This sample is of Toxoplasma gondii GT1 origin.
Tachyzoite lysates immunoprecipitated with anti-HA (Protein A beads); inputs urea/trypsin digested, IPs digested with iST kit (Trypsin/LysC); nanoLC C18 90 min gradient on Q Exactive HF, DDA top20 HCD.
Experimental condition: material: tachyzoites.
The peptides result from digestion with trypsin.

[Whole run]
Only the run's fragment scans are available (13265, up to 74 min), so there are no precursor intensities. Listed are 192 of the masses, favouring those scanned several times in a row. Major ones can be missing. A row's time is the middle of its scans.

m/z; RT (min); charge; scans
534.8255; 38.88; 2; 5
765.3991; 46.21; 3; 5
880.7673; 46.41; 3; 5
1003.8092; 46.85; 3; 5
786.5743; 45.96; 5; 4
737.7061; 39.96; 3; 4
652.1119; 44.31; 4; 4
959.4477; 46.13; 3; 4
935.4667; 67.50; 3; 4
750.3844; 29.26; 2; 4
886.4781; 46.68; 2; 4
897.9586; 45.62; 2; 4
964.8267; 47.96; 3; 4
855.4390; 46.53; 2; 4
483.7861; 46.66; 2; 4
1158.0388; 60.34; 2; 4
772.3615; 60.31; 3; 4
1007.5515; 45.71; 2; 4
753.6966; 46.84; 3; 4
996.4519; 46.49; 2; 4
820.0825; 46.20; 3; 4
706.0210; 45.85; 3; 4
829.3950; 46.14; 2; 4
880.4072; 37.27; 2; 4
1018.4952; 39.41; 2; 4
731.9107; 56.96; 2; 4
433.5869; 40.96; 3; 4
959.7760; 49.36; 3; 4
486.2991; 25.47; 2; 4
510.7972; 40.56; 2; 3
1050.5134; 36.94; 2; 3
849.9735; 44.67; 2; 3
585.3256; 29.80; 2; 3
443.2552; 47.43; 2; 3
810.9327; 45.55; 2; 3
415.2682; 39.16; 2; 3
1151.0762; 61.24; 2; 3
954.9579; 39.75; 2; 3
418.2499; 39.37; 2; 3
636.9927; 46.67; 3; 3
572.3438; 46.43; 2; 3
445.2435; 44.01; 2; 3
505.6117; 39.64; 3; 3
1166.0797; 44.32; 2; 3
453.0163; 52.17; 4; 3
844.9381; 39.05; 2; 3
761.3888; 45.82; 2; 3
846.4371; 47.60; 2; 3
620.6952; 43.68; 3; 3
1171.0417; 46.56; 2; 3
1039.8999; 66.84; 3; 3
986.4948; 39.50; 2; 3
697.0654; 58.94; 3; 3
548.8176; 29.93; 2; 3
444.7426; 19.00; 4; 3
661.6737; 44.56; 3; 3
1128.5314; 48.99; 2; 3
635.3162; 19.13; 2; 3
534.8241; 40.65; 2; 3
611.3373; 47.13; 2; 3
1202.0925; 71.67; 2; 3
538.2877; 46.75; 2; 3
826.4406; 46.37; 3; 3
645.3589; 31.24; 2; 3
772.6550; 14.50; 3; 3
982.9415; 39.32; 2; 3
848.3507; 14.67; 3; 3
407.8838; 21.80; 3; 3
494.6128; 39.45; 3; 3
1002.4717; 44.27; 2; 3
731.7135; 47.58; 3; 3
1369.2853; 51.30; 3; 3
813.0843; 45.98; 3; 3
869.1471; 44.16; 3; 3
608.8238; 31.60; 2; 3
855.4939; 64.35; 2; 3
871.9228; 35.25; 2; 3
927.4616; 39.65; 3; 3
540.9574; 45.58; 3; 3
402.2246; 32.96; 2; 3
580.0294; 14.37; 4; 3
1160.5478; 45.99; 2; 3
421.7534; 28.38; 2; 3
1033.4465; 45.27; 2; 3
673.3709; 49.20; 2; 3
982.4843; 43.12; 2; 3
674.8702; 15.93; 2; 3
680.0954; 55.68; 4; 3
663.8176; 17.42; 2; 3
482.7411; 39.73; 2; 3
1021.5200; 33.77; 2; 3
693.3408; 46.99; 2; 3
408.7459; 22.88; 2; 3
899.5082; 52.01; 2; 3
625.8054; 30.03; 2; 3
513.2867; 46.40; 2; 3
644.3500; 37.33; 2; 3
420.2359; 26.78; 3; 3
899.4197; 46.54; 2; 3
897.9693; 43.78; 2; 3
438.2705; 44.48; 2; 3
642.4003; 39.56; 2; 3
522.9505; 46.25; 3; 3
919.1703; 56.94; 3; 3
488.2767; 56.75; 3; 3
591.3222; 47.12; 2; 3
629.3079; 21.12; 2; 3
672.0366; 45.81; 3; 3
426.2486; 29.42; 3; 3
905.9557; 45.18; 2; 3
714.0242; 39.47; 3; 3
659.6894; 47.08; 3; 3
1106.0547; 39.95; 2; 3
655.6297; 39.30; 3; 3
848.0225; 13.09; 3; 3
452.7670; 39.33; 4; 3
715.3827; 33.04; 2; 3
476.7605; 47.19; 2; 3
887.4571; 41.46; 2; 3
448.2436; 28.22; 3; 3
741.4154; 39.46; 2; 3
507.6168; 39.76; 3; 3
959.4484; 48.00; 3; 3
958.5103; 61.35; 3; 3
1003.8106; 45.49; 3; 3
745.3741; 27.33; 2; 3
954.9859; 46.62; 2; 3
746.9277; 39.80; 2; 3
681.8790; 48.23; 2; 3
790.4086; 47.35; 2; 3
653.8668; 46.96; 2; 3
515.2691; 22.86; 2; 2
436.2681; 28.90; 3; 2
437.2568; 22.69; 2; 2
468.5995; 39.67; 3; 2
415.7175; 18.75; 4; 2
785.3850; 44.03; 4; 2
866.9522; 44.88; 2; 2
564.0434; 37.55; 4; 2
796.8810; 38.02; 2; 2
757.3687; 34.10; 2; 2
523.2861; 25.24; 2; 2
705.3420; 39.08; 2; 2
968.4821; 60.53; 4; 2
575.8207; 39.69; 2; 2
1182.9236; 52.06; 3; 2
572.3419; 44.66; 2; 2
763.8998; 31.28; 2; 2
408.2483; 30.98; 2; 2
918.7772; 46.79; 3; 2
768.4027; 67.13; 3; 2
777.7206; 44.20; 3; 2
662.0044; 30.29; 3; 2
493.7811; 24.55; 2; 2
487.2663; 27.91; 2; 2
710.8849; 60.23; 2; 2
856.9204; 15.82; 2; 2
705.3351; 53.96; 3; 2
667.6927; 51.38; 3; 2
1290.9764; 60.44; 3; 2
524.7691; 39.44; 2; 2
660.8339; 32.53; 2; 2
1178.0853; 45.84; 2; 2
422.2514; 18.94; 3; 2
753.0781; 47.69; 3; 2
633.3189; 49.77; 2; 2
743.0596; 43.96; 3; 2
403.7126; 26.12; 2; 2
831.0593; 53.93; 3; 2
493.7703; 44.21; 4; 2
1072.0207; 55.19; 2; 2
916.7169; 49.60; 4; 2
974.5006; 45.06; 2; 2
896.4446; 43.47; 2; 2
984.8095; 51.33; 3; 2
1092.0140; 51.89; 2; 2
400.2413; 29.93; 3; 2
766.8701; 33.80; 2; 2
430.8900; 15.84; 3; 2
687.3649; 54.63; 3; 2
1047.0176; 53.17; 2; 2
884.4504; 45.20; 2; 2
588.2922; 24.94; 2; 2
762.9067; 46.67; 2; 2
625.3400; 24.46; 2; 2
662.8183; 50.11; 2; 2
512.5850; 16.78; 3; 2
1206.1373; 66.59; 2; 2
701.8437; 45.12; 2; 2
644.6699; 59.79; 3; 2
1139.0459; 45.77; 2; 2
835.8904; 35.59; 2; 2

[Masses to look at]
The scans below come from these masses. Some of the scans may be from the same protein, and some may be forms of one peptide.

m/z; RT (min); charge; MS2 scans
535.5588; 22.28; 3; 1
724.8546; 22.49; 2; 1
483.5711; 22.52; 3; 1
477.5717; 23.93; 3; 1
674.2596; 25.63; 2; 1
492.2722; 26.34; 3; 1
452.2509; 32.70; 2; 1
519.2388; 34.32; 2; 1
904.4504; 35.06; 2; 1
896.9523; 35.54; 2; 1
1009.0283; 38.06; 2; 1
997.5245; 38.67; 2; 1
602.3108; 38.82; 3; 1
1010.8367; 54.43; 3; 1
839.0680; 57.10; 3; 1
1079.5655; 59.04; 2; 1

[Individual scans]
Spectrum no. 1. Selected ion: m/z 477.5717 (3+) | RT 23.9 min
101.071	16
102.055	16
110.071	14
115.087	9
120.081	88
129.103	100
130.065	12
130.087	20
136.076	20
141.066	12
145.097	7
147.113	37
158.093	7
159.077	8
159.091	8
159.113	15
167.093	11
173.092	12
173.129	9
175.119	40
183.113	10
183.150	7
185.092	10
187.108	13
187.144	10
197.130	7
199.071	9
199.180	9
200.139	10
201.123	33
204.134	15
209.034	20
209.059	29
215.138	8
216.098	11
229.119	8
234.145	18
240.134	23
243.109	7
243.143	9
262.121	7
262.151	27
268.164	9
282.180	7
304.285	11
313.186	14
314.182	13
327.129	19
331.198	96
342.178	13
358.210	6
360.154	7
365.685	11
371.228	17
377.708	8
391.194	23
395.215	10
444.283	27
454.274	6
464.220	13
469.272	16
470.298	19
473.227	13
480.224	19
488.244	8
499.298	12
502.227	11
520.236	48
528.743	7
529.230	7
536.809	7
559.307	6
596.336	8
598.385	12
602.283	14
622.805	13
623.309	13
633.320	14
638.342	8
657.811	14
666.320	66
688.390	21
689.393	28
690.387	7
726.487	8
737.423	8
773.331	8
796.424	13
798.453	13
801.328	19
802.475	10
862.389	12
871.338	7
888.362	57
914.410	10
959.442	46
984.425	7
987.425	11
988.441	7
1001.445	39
Top hit: VSNRDWNDLPSK, very high
Fragment matches: 129.103 = y1-H2O+ | 331.198 = y3+ | 666.320 = y11++ | 147.113 = y1+ | 444.283 = y4+ | 130.087 = y1-NH3+ | 234.145 = y2+ | 159.113 = a2+ | 657.811 = y11-NH3++ | 313.186 = y3-H2O+ | 187.108 = b2+ | 623.309 = y10++ isotope | 622.805 = y10++ | 987.425 = b8+ | 159.091 = W immonium | 559.307 = y5+
Another precursor seems to contribute: VEKIPGGDLEESR/3 at m/z 476.92, with 175.119 = y1+ | 229.119 = b2+ | 262.151 = y2+ | 391.194 = y3+ | 470.298 = b4+ | 520.236 = y4+ | 633.320 = y5+ | 796.424 = b8+ | 862.389 = y8+ | 959.442 = y9+

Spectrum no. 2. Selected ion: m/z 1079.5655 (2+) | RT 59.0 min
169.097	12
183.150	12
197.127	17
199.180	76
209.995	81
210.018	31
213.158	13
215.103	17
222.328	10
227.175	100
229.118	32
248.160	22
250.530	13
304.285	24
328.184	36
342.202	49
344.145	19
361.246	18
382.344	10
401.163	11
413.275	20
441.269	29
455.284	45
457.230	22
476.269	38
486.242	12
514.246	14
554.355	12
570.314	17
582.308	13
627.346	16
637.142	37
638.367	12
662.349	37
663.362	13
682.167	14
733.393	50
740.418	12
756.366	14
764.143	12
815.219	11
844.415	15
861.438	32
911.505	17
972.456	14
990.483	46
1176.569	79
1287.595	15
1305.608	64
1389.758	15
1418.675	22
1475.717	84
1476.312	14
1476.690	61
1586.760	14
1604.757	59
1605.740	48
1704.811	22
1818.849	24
Top hit: ILLDVEGLEWEQAWDLTK, very high
Fragment matches: 227.175 = b2+ | 1475.717 = y12+ | 1176.569 = y9+ | 199.180 = a2+ | 1305.608 = y10+ | 1604.757 = y13+ | 733.393 = y6+ | 342.202 = int(LLD) | 990.483 = y8+ | 455.284 = b4+ | 476.269 = y4+ | 662.349 = y5+ | 328.184 = int(LDV) | 861.438 = y7+ | 229.118 = int(LD) | 441.269 = int(LLDV) | 1818.849 = y15+ | 248.160 = y2+ | 1418.675 = y11+ | 457.230 = int(LDVE) | 344.145 = int(DVE) | 361.246 = y3+ | 215.103 = int(DV) | 1287.595 = y10-H2O+ | 844.415 = y7-NH3+ | 1586.760 = y13-H2O+ | 740.418 = b7+ | 554.355 = b5+ | 401.163 = int(DVEG)

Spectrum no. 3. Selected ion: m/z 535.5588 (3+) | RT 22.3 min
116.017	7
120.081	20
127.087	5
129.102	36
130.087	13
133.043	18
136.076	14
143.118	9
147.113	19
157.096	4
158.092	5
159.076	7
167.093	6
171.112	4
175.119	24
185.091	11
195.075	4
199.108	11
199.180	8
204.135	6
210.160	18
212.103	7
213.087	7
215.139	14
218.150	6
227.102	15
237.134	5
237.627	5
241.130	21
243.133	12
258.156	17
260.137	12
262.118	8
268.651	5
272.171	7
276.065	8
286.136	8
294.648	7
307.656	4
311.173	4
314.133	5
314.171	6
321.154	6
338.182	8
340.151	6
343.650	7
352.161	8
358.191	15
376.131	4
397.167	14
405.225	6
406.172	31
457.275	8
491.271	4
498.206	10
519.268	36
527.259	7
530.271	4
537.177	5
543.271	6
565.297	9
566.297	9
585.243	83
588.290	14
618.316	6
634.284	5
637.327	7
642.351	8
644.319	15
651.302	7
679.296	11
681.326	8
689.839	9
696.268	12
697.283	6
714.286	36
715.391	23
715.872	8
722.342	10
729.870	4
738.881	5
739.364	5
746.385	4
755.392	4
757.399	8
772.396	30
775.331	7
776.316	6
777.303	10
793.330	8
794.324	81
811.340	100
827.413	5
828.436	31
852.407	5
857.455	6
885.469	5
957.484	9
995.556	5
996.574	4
Top hit: TRFNC(+57.02)DPESC(+57.02)YR, very high
Fragment matches: 811.340 = y6+ | 585.243 = y4+ | 794.324 = b6+ | 714.286 = y5+ | 519.268 = b4+ | 406.172 = y6++ | 175.119 = y1+ | 241.130 = b2-NH3+ | 120.081 = F immonium | 133.043 = C(cam) immonium | 258.156 = b2+ | 227.102 = int(PE) | 397.167 = y6-H2O++ | 136.076 = Y immonium | 696.268 = y5-H2O+ | 260.137 = b4++ | 185.091 = int(DP-CO) | 679.296 = b5+ | 199.108 = int(PE-CO) | 777.303 = b6-NH3+ | 498.206 = y3+ | 793.330 = y6-H2O+ | 338.182 = y2+ | 262.118 = int(FN) | 276.065 = int(C(+57.02)D) | 651.302 = a5+ | 213.087 = int(DP) | 340.151 = b5++ | 776.316 = b6-H2O+ | 321.154 = y2-NH3+ | 405.225 = b3+ | 314.133 = int(PES) | 158.092 = y1-NH3+ | 537.177 = int(FNC(+57.02)D) | 491.271 = a4+

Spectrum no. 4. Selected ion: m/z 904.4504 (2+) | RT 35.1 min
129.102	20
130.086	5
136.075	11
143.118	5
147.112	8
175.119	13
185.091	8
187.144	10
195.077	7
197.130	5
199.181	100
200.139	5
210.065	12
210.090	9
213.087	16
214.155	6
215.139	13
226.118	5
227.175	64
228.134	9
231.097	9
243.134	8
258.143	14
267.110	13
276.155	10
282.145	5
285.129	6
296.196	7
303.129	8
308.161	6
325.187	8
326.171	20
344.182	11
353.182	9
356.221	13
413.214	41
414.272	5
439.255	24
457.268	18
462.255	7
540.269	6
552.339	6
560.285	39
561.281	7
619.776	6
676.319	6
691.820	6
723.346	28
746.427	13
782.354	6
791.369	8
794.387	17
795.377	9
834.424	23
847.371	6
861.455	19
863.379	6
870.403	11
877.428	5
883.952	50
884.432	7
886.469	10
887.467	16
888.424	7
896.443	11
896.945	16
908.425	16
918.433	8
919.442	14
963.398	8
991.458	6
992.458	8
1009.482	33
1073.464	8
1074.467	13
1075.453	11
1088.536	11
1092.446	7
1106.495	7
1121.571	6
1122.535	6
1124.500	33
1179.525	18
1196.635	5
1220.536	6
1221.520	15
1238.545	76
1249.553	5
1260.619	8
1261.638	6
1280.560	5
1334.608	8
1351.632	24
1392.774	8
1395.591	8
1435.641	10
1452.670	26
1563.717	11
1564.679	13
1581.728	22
Top hit: LIETLNDTNAYFHEK, very high
Fragment matches: 199.181 = a2+ | 1238.545 = y10+ | 227.175 = b2+ | 413.214 = y3+ | 560.285 = y4+ | 1009.482 = y8+ | 1124.500 = y9+ | 723.346 = y5+ | 1452.670 = y12+ | 1351.632 = y11+ | 439.255 = b4-H2O+ | 1581.728 = y13+ | 326.171 = int(IET-H2O) | 129.102 = y1-H2O+ | 457.268 = b4+ | 794.387 = y6+ | 213.087 = int(ET-H2O) | 908.425 = y7+ | 1221.520 = y10-NH3+ | 258.143 = y2-H2O+ | 356.221 = b3+ | 267.110 = int(HE) | 1564.679 = y13-NH3+ | 215.139 = int(TL) | 1563.717 = y13-H2O+ | 136.075 = Y immonium | 344.182 = int(IET) | 187.144 = int(TL-CO) | 1435.641 = y12-NH3+ | 276.155 = y2+ | 231.097 = int(ET) | 228.134 = int(LN) | 147.112 = y1+ | 992.458 = y8-NH3+ | 791.369 = y13++ | 243.134 = int(IE) | 1334.608 = y11-NH3+ | 1106.495 = y9-H2O+ | 552.339 = b5-H2O+ | 619.776 = y10++ | 782.354 = y13-H2O++ | 676.319 = y11++ | 991.458 = y8-H2O+ | 1220.536 = y10-H2O+ | 197.130 = int(TL-H2O) | 130.086 = y1-NH3+ | 200.139 = int(LN-CO)

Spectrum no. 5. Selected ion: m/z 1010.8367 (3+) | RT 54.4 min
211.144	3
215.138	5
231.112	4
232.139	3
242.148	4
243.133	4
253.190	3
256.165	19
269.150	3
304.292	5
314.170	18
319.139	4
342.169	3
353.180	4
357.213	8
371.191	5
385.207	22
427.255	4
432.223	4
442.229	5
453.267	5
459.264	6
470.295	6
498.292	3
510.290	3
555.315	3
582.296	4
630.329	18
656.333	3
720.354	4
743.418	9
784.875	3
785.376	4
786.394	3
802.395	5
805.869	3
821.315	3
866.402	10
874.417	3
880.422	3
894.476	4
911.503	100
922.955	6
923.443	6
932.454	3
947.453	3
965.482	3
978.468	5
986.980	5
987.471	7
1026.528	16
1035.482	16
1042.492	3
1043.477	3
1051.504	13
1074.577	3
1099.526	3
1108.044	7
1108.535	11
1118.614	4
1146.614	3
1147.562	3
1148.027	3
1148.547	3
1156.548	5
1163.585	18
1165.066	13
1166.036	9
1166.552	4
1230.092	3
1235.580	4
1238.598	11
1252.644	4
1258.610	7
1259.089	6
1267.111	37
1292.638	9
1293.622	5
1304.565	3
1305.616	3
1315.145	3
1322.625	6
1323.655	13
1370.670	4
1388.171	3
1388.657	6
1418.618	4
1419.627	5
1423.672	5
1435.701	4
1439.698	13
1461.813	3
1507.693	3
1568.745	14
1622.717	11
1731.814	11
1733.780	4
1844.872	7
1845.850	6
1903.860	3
Top hit: ALAELGFNLEQLYEFEHDPALGNGGLGR, very high
Fragment matches: 911.503 = y10+ | 1267.111 = y23++ | 385.207 = b4+ | 256.165 = b3+ | 314.170 = int(LAE) | 1163.585 = y12+ | 630.329 = y7+ | 1026.528 = y11+ | 1568.745 = y15+ | 1323.655 = y24++ | 1439.698 = y14+ | 1051.504 = y19++ | 1165.066 = y21++ | 1731.814 = y16+ | 1238.598 = y22++ | 866.402 = y16++ | 1292.638 = y13+ | 743.418 = y8+ | 357.213 = a4+ | 1108.044 = y20++ | 1258.610 = y23-NH3++ | 1844.872 = y17+ | 922.955 = y17++ | 459.264 = y5+ | 470.295 = a5+ | 986.980 = y18++ | 1156.548 = y21-NH3++ | 215.138 = int(EL-CO) | 978.468 = y18-NH3++ | 371.191 = int(LEQ) | 1423.672 = y26++ | 894.476 = y10-NH3+ | 432.223 = int(LGFN) | 785.376 = y15++ isotope | 319.139 = int(GFN) | 427.255 = int(LAEL) | 243.133 = int(EL) | 720.354 = y14++ | 242.148 = int(QL) | 582.296 = y12++ | 353.180 = int(LEQ-H2O) | 555.315 = b6+ | 498.292 = b5+ | 1099.526 = y20-NH3++ | 1042.492 = y19-H2O++ | 232.139 = y2+ | 784.875 = y15++ | 1315.145 = b24++ | 1388.171 = y25++ | 1230.092 = y22-NH3++

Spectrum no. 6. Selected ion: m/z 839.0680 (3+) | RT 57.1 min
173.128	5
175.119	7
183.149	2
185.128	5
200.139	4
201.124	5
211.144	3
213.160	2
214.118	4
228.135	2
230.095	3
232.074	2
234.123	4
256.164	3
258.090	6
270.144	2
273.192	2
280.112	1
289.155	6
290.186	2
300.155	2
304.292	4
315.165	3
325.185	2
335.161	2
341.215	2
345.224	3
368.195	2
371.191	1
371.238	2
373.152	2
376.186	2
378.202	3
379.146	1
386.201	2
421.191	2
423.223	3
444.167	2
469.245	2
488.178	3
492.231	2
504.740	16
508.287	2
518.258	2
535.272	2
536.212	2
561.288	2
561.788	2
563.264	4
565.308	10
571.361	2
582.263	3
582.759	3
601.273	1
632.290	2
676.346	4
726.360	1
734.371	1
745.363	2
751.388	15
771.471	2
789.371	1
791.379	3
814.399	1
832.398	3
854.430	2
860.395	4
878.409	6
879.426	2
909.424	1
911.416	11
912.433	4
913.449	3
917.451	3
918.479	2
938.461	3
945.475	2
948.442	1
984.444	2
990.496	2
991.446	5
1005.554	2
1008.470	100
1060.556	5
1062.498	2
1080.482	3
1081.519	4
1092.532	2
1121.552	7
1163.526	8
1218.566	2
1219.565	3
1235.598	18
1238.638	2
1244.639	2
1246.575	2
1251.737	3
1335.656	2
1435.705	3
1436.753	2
Top hit: LAAC(+57.02)FLDSMATVNLPC(+57.02)WGYGIR, very high
Fragment matches: 1008.470 = y8+ | 1235.598 = y10+ | 504.740 = y8++ | 751.388 = y6+ | 911.416 = y7+ | 565.308 = y5+ | 1163.526 = b11-H2O+ | 1121.552 = y9+ | 175.119 = y1+ | 258.090 = int(PC(+57.02)) | 878.409 = b8+ | 201.124 = int(TV) | 185.128 = b2+ | 173.128 = int(TV-CO) | 991.446 = b9-H2O+ | 860.395 = b8-H2O+ | 676.346 = b6+ | 200.139 = int(NL-CO) | 563.264 = b5+ | 214.118 = int(VN) | 211.144 = int(LP) | 345.224 = y3+ | 791.379 = b7+ | 230.095 = int(PC(+57.02)-CO) | 315.165 = int(TVN) | 1080.482 = b10+ | 1219.565 = y10-NH3+ isotope | 256.164 = b3+ | 1435.705 = y12+ | 183.149 = int(LP-CO) | 228.135 = int(NL) | 1218.566 = y10-NH3+ | 508.287 = y4+ | 232.074 = int(AC(+57.02)) | 325.185 = int(NLP) | 492.231 = int(AC(+57.02)FL) | 535.272 = a5+ | 745.363 = y13-NH3++ | 376.186 = int(FLD) | 421.191 = int(C(+57.02)FL) | 386.201 = int(ATVN) | 444.167 = int(PC(+57.02)W) | 379.146 = int(AC(+57.02)F)

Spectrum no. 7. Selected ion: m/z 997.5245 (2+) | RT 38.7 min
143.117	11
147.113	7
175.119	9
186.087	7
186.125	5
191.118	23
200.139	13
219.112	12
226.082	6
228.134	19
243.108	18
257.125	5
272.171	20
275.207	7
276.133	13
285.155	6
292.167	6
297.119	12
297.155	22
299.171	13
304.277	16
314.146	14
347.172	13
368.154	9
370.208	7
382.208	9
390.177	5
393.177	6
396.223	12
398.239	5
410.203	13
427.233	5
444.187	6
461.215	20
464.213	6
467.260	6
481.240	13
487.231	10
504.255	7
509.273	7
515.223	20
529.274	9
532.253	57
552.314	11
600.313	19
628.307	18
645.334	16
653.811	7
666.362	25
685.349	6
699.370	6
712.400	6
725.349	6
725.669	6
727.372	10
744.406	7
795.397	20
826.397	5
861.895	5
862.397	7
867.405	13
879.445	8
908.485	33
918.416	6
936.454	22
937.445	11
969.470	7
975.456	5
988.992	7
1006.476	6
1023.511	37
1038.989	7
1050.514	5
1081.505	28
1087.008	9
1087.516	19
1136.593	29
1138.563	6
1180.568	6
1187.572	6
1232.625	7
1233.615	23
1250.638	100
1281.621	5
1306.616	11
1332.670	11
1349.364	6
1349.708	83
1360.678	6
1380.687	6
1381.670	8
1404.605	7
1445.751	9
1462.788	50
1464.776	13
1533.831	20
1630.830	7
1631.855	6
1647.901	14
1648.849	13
Top hit: AFQNALVNLDIENNYKK, very high
Fragment matches: 1250.638 = y10+ | 1349.708 = y11+ | 532.253 = b5+ | 1462.788 = y12+ | 1023.511 = y8+ | 908.485 = y7+ | 1136.593 = y9+ | 666.362 = y5+ | 191.118 = a2+ | 1233.615 = y10-NH3+ | 795.397 = y6+ | 1533.831 = y13+ | 515.223 = b5-NH3+ | 461.215 = b4+ | 228.134 = int(NL) | 628.307 = b6-NH3+ | 243.108 = int(QN) | 645.334 = b6+ | 314.146 = int(QNA) | 276.133 = int(FQ) | 299.171 = int(NAL) | 347.172 = b3+ | 200.139 = int(NL-CO) | 219.112 = b2+ | 1332.670 = y11-NH3+ | 552.314 = y4+ | 727.372 = b7-NH3+ | 1445.751 = y12-NH3+ | 147.113 = y1+ | 744.406 = b7+ | 275.207 = y2+ | 1630.830 = y14-NH3+ | 1232.625 = y10-H2O+ | 504.255 = a5+ | 186.087 = int(NA) | 444.187 = b4-NH3+ | 1006.476 = y8-NH3+ | 292.167 = int(YK) | 390.177 = int(FQN) | 398.239 = int(NALV) | 427.233 = int(QNAL)

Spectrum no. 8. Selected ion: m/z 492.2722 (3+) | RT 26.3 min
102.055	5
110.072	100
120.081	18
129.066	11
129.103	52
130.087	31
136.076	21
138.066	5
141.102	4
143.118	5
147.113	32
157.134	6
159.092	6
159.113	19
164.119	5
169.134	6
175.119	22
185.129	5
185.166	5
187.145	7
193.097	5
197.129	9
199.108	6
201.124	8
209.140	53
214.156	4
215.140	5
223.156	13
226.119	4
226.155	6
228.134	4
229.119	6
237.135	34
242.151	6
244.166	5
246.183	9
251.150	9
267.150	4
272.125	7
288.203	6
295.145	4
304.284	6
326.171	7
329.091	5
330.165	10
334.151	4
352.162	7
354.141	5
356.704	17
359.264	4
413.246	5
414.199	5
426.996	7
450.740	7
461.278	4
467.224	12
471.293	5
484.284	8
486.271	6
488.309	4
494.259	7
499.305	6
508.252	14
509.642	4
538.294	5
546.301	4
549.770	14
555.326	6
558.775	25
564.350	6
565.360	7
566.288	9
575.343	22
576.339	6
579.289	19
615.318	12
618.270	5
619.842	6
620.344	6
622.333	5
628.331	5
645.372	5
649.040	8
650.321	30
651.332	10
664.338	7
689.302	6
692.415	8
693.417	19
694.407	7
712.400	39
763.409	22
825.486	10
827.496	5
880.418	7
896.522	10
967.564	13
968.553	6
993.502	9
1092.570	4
Top hit: HVN(+0.98)GVAAIHSELVK, very high
Fragment matches: 110.072 = H immonium | 209.140 = a2+ | 129.103 = y1-H2O+ | 712.400 = y6+ | 237.135 = b2+ | 147.113 = y1+ | 130.087 = y1-NH3+ | 650.321 = b7+ | 558.775 = b11++ | 763.409 = b8+ | 575.343 = y5+ | 579.289 = b6+ | 356.704 = y6++ | 549.770 = b11-H2O++ | 508.252 = b5+ | 967.564 = y9+ | 223.156 = int(IH-CO) | 615.318 = b12++ | 467.224 = int(IHSE) | 330.165 = int(SEL) | 896.522 = y8+ | 825.486 = y7+ | 246.183 = y2+ | 251.150 = int(IH) | 484.284 = y9++ | 272.125 = int(VN(+0.98)G) | 450.740 = b9++ | 352.162 = b3+ | 494.259 = b10++ | 620.344 = y12++ isotope | 619.842 = y12++ | 486.271 = parent-H2O+++ | 157.134 = int(AI-CO) | 242.151 = int(VAA) | 102.055 = E immonium | 354.141 = int(HSE) | 622.333 = a7+ | 185.129 = int(AI) | 413.246 = y7++ | 488.309 = y4+ | 334.151 = b3-H2O+ | 359.264 = y3+ | 228.134 = int(GVA)

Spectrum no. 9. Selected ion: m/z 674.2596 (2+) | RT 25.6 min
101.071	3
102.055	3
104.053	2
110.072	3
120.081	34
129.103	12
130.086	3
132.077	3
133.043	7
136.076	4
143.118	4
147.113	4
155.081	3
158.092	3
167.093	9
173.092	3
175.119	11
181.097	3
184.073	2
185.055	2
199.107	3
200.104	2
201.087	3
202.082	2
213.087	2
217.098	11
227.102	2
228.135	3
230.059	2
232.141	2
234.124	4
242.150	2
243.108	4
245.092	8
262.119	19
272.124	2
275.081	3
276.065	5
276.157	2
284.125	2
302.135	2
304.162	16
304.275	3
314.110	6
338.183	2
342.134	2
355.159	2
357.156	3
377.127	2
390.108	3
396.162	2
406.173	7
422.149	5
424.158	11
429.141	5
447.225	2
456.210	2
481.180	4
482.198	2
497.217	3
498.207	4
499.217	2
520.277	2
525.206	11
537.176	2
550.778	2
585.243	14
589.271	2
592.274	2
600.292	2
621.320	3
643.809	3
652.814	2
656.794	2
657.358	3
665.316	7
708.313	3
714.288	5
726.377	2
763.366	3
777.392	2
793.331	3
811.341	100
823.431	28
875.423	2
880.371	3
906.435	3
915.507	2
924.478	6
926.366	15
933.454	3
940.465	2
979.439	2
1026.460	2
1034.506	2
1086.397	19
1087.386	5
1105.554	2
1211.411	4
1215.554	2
Relative to scan 3, the neutral mass is about 257.15 Da lighter. Recurring here: scan 3's y1+, y2+, y4+, y5+, y6+ and y6++. Moved by the same mass: scan 3's b4+ to 262.119 (b2+ here), b5+ to 422.149 (b3+ here), b6+ to 537.176 (b4+ here).
Top hit: FNC(+57.02)DPESC(+57.02)YR, very high
Fragment matches: 811.341 = y6+ | 120.081 = F immonium | 262.119 = b2+ | 1086.397 = y8+ | 926.366 = y7+ | 585.243 = y4+ | 175.119 = y1+ | 245.092 = b2-NH3+ | 133.043 = C(cam) immonium | 406.173 = y6++ | 714.288 = y5+ | 276.065 = int(C(+57.02)D) | 422.149 = b3+ | 234.124 = a2+ | 136.076 = Y immonium | 793.331 = y6-H2O+ | 390.108 = int(NC(+57.02)D) | 102.055 = E immonium | 275.081 = int(NC(+57.02)) | 199.107 = int(PE-CO) | 158.092 = y1-NH3+ | 537.176 = b4+ | 227.102 = int(PE) | 213.087 = int(DP) | 338.183 = y2+

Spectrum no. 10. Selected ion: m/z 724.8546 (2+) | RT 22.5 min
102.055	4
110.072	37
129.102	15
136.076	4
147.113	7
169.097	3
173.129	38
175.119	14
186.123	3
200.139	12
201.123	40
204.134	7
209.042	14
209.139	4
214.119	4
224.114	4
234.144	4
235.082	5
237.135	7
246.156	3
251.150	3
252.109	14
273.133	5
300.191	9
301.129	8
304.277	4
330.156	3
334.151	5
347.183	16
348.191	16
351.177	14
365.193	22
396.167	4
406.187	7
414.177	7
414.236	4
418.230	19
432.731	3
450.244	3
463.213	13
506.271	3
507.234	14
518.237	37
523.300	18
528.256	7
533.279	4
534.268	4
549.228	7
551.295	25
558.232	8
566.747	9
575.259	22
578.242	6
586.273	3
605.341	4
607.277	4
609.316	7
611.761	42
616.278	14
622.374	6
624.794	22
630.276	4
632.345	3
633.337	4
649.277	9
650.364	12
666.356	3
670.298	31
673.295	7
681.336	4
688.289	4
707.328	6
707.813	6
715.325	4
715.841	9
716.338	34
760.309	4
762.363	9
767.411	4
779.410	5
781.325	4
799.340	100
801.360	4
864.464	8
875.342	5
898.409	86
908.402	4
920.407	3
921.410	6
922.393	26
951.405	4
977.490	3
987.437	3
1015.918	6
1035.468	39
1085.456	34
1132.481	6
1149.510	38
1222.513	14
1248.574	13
Top hit: SIVNHVEYTC(+57.02)AR, very high
Fragment matches: 799.340 = y6+ | 898.409 = y7+ | 201.123 = b2+ | 1035.468 = y8+ | 1149.510 = y9+ | 173.129 = a2+ | 110.072 = H immonium | 518.237 = y8++ | 716.338 = parent-NH3++ | 670.298 = y5+ | 551.295 = b5+ | 624.794 = y10++ | 575.259 = y9++ | 523.300 = a5+ | 175.119 = y1+ | 351.177 = int(VNH) | 616.278 = y10-NH3++ | 252.109 = int(NH) | 507.234 = y4+ | 1248.574 = y10+ | 650.364 = b6+ | 300.191 = b3+ | 715.841 = parent-H2O++ | 566.747 = y9-NH3++ | 237.135 = int(HV) | 406.187 = y3+ | 1132.481 = y9-NH3+ | 779.410 = b7+ | 214.119 = int(VN) | 681.336 = y11++ | 633.337 = b6-NH3+ | 781.325 = y6-H2O+ | 136.076 = Y immonium | 209.139 = int(HV-CO) | 534.268 = b5-NH3+ | 224.114 = int(NH-CO) | 102.055 = E immonium | 414.236 = b4+ | 533.279 = b5-H2O+ | 632.345 = b6-H2O+ | 186.123 = int(VN-CO) | 450.244 = int(VNHV) | 246.156 = y2+
Another precursor seems to contribute: NIHYC(+57.02)IADDGSGK/2 at m/z 725.32, with 147.113 = y1+ | 204.134 = y2+ | 365.193 = b3+ | 463.213 = y5+ | 528.256 = b4+ | 578.242 = y6+ | 649.277 = y7+ | 688.289 = b5+ | 762.363 = y8+ | 922.393 = y9+ | 987.437 = b8+ | 1085.456 = y10+ | 1222.513 = y11+

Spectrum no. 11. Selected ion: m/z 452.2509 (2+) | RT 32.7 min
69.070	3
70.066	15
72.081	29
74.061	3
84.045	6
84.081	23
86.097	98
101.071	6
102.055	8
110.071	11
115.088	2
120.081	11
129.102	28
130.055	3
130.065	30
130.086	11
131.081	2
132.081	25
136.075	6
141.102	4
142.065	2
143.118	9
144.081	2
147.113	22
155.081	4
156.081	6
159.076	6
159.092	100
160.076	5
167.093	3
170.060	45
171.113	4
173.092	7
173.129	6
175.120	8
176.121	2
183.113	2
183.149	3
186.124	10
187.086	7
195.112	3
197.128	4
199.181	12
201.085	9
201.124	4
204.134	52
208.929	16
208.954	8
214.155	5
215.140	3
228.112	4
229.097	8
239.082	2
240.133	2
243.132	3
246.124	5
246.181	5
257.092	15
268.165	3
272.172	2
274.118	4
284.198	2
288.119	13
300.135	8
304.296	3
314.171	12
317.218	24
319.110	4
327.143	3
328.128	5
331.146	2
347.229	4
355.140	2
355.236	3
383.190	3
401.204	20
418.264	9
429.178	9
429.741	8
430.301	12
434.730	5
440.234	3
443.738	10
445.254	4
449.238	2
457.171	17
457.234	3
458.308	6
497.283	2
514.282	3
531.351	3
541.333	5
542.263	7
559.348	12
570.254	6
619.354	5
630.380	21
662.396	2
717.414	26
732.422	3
Top hit: WSAELIGK, very high
Fragment matches: 159.092 = W immonium | 86.097 = L/I immonium | 204.134 = y2+ | 129.102 = y1-H2O+ | 717.414 = y7+ | 317.218 = y3+ | 84.081 = K-NH3 immonium | 147.113 = y1+ | 630.380 = y6+ | 401.204 = int(SAEL) | 288.119 = int(SAE) | 314.171 = int(AEL) | 559.348 = y5+ | 430.301 = y4+ | 130.086 = y1-NH3+ | 186.124 = y2-H2O+ | 443.738 = parent-NH3++ | 102.055 = E immonium | 84.045 = E-H2O immonium | 246.124 = a2+ | 541.333 = y5-H2O+ | 274.118 = b2+ | 327.143 = b3-H2O+ | 284.198 = int(LIG)

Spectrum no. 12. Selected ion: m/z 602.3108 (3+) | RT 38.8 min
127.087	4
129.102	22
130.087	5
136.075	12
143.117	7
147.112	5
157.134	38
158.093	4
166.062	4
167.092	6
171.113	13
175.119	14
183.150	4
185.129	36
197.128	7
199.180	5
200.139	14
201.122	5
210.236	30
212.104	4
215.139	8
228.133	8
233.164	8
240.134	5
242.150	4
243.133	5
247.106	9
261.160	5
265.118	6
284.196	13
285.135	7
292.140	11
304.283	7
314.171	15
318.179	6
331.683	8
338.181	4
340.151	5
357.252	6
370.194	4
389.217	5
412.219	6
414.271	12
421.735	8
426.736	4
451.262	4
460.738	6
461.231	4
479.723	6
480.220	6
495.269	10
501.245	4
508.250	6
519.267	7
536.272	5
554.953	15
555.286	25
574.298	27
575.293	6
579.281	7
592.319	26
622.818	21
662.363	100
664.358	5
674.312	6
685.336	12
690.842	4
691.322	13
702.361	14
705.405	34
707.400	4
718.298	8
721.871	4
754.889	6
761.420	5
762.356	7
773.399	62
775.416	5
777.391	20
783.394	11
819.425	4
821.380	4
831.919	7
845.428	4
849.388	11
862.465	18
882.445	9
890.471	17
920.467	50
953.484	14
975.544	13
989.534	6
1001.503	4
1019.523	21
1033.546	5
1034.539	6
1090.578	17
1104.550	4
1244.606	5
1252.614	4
Top hit: AAPGKEFDFHLFNVGR, high
Fragment matches: 705.405 = y6+ | 592.319 = y5+ | 555.286 = y14+++ isotope | 554.953 = y14+++ | 175.119 = y1+ | 783.394 = y13++ | 495.269 = y8++ | 421.735 = y7++ | 831.919 = y14++ | 754.889 = y12++ | 575.293 = y5-NH3+ | 989.534 = y8+ | 240.134 = b3+ | 690.842 = y11++ | 1104.550 = y9+ | 158.093 = y1-NH3+
Another precursor seems to contribute: VC(+57.02)AVC(+57.02)GALQSAGDALC(+57.02)R/3 at m/z 603.28, with 519.267 = y4+ | 691.322 = y6+ | 718.298 = b7+ | 762.356 = y7+ | 849.388 = y8+

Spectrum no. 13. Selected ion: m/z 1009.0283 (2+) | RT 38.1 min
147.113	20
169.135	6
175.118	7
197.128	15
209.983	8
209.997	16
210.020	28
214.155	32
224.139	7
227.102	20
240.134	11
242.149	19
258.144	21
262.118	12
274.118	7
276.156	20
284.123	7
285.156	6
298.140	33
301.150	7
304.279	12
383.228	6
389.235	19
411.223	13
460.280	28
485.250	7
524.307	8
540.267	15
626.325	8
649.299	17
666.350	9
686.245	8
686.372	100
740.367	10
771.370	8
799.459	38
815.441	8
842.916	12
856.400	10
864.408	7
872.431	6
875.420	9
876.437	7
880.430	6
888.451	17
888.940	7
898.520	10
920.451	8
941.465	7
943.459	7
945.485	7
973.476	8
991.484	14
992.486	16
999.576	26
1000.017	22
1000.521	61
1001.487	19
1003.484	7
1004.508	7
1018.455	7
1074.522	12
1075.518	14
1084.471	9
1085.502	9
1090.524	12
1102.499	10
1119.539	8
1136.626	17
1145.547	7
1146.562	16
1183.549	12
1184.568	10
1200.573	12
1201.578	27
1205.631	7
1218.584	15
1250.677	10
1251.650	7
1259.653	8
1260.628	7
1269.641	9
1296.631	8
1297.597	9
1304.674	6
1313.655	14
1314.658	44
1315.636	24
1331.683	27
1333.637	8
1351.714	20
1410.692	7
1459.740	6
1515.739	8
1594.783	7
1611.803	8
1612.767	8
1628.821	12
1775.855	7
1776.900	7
Top hit: QIFNYTNHTVLPEALEK, very high
Fragment matches: 686.372 = y6+ | 1000.521 = parent-NH3++ | 1314.658 = b11-NH3+ | 799.459 = y7+ | 298.140 = int(PEA) | 214.155 = a2+ | 460.280 = y4+ | 1201.578 = b10-NH3+ | 1331.683 = b11+ | 999.576 = y9+ | 1000.017 = parent-H2O++ | 258.144 = y2-H2O+ | 147.113 = y1+ | 276.156 = y2+ | 1351.714 = y12+ | 227.102 = int(PE) | 242.149 = b2+ | 389.235 = y3+ | 1136.626 = y10+ | 888.451 = y15++ | 649.299 = b5-NH3+ | 540.267 = int(PEALE) | 1218.584 = b10+ | 1313.655 = b11-H2O+ | 411.223 = int(LPEA) | 1200.573 = b10-H2O+ | 262.118 = int(FN) | 1628.821 = b14+ | 1102.499 = b9-NH3+ | 1250.677 = y11+ | 898.520 = y8+ | 666.350 = b11++ | 1611.803 = b14-NH3+ | 1119.539 = b9+ | 485.250 = b4-H2O+ | 1018.455 = b8+ | 224.139 = b2-H2O+ | 1410.692 = b12-H2O+

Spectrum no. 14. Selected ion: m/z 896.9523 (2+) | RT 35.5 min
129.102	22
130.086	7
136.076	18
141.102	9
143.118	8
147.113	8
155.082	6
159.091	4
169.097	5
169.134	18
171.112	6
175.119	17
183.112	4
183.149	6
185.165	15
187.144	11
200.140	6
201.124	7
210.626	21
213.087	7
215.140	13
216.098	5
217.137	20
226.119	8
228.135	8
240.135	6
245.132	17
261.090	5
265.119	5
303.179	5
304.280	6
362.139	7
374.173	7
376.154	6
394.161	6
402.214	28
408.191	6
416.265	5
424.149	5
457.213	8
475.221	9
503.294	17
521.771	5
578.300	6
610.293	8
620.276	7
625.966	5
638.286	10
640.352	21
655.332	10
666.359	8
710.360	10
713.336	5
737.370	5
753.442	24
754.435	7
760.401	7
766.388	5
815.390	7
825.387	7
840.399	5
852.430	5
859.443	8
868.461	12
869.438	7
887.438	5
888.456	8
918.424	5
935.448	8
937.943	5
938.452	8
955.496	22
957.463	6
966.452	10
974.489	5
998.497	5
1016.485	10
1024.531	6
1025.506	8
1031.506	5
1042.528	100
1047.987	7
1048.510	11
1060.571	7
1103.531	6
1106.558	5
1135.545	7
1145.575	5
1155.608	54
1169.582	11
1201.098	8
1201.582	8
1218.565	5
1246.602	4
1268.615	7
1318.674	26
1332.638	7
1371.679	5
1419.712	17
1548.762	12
Top hit: LMETYISSDIHSIQR, very high
Fragment matches: 1042.528 = y9+ | 1155.608 = y10+ | 1318.674 = y11+ | 753.442 = y6+ | 955.496 = y8+ | 640.352 = y5+ | 217.137 = a2+ | 136.076 = Y immonium | 175.119 = y1+ | 245.132 = b2+ | 1419.712 = y12+ | 503.294 = y4+ | 868.461 = y7+ | 1548.762 = y13+ | 638.286 = b5+ | 710.360 = y12++ | 475.221 = b4+ | 610.293 = a5+ | 1025.506 = y9-NH3+ | 457.213 = b4-H2O+ | 362.139 = int(MET) | 374.173 = b3+ | 620.276 = b5-H2O+ | 1135.545 = b10-H2O+ | 201.124 = int(IS) | 394.161 = int(ETY) | 578.300 = y10++ | 1024.531 = y9-H2O+ | 303.179 = y2+ | 261.090 = int(ME) | 840.399 = y14++ | 265.119 = int(TY) | 416.265 = y3+ | 521.771 = y9++ | 183.112 = int(IS-H2O)

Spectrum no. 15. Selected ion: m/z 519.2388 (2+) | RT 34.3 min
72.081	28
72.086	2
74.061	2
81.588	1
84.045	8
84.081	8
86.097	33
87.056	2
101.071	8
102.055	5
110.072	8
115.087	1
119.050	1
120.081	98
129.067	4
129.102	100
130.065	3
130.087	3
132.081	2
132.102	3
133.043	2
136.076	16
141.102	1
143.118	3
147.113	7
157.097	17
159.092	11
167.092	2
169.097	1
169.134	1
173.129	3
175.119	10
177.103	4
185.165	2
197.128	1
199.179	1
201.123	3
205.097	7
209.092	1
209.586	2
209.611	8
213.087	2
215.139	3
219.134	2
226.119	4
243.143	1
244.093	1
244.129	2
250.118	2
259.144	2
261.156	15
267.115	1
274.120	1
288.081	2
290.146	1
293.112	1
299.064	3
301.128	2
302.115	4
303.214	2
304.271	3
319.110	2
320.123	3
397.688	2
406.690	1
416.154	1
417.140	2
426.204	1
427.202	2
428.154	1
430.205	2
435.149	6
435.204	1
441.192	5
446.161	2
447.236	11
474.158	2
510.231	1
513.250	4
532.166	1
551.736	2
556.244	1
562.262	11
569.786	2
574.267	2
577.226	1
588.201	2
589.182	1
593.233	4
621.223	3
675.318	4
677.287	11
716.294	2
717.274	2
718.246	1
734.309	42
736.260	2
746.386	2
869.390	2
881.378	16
Top hit: GVFGDDWNK, very high
Fragment matches: 129.102 = a2+ | 120.081 = F immonium | 734.309 = y6+ | 72.081 = V immonium | 157.097 = b2+ | 881.378 = y7+ | 261.156 = y2+ | 159.092 = W immonium | 447.236 = y3+ | 562.262 = y4+ | 677.287 = y5+ | 84.081 = K-NH3 immonium | 147.113 = y1+ | 205.097 = int(FG) | 435.149 = int(FGDD) | 441.192 = y7++ | 177.103 = int(FG-CO) | 302.115 = int(DW) | 130.087 = y1-NH3+ | 320.123 = int(FGD) | 244.129 = y2-NH3+ | 301.128 = int(WN) | 474.158 = int(GDDW) | 430.205 = y3-NH3+ | 716.294 = y6-H2O+ | 417.140 = int(DDW) | 288.081 = int(GDD) | 87.056 = N immonium | 510.231 = parent-H2O++ | 274.120 = int(DW-CO) | 416.154 = int(DWN) | 243.143 = y2-H2O+

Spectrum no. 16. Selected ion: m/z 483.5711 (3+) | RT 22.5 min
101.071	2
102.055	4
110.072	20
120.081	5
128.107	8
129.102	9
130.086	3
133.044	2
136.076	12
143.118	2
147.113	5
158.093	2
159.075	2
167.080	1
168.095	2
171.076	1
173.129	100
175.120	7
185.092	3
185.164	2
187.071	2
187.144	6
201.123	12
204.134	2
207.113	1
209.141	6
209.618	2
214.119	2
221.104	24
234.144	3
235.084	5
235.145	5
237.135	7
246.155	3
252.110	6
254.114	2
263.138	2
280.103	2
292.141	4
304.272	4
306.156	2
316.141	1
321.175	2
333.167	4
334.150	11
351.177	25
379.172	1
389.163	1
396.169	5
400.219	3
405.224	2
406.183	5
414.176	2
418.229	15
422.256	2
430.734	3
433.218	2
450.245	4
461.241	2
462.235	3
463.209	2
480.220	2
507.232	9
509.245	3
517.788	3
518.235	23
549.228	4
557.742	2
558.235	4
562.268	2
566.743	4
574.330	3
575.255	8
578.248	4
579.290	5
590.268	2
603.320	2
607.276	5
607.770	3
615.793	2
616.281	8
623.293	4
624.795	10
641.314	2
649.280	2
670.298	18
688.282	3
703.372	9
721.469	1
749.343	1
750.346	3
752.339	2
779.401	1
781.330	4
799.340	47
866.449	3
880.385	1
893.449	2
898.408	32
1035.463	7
The same neutral mass as scan 10, in a different charge state and at about the same time. Recurring here: that scan's y4+, y5+, y6+, y7+, y8+, y8++, y9++ and y10++.
Top hit: SIVNHVEYTC(+57.02)AR, very high
Fragment matches: 173.129 = a2+ | 799.340 = y6+ | 898.408 = y7+ | 351.177 = int(VNH) | 518.235 = y8++ | 110.072 = H immonium | 670.298 = y5+ | 136.076 = Y immonium | 201.123 = b2+ | 624.795 = y10++ | 507.232 = y4+ | 616.281 = y10-NH3++ | 575.255 = y9++ | 175.120 = y1+ | 237.135 = int(HV) | 1035.463 = y8+ | 252.110 = int(NH) | 209.141 = int(HV-CO) | 406.183 = y3+ | 450.245 = int(VNHV) | 102.055 = E immonium | 781.330 = y6-H2O+ | 566.743 = y9-NH3++ | 246.155 = y2+ | 615.793 = y10-H2O++ | 214.119 = int(VN) | 158.093 = y1-NH3+ | 133.044 = C(cam) immonium | 480.220 = int(NHVE) | 779.401 = b7+ | 880.385 = y7-H2O+ | 389.163 = y3-NH3+

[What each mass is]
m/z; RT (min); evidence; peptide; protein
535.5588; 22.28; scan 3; TRFNC(+57.02)DPESC(+57.02)YR; Alpha-1,4 glucan phosphorylase (S7UT34)
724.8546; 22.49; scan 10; SIVNHVEYTC(+57.02)AR; Alpha-1,4 glucan phosphorylase (S7UT34)
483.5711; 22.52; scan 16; SIVNHVEYTC(+57.02)AR; Alpha-1,4 glucan phosphorylase (S7UT34)
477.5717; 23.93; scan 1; VSNRDWNDLPSK; Alpha-1,4 glucan phosphorylase (S7UT34)
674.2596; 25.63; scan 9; FNC(+57.02)DPESC(+57.02)YR; Alpha-1,4 glucan phosphorylase (S7UT34)
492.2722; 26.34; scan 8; HVN(+0.98)GVAAIHSELVK; Alpha-1,4 glucan phosphorylase (S7UT34)
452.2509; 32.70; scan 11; WSAELIGK; Alpha-1,4 glucan phosphorylase (S7UT34)
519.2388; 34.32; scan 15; GVFGDDWNK; Alpha-1,4 glucan phosphorylase (S7UT34)
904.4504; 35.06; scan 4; LIETLNDTNAYFHEK; Alpha-1,4 glucan phosphorylase (S7UT34)
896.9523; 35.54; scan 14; LMETYISSDIHSIQR; Alpha-1,4 glucan phosphorylase (S7UT34)
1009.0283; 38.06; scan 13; QIFNYTNHTVLPEALEK; Alpha-1,4 glucan phosphorylase (S7UT34)
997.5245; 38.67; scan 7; AFQNALVNLDIENNYKK; Alpha-1,4 glucan phosphorylase (S7UT34)
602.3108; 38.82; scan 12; AAPGKEFDFHLFNVGR; Alpha-1,4 glucan phosphorylase (S7UT34)
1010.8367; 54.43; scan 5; ALAELGFNLEQLYEFEHDPALGNGGLGR; Alpha-1,4 glucan phosphorylase (S7UT34)
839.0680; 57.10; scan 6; LAAC(+57.02)FLDSMATVNLPC(+57.02)WGYGIR; Alpha-1,4 glucan phosphorylase (S7UT34)
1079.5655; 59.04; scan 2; ILLDVEGLEWEQAWDLTK; Alpha-1,4 glucan phosphorylase (S7UT34)

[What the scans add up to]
- Scans 1, 2, 3, 4, 5, 6, 7, 8, 9, 10, 11, 12, 13, 14, 15 and 16: 15 peptides of Alpha-1,4 glucan phosphorylase (TGGT1_310670, S7UT34). These scans cover residues 58-96, 106-120, 137-203, 295-310, 363-374, 394-436, 458-466 and 493-506 of its 912 residues.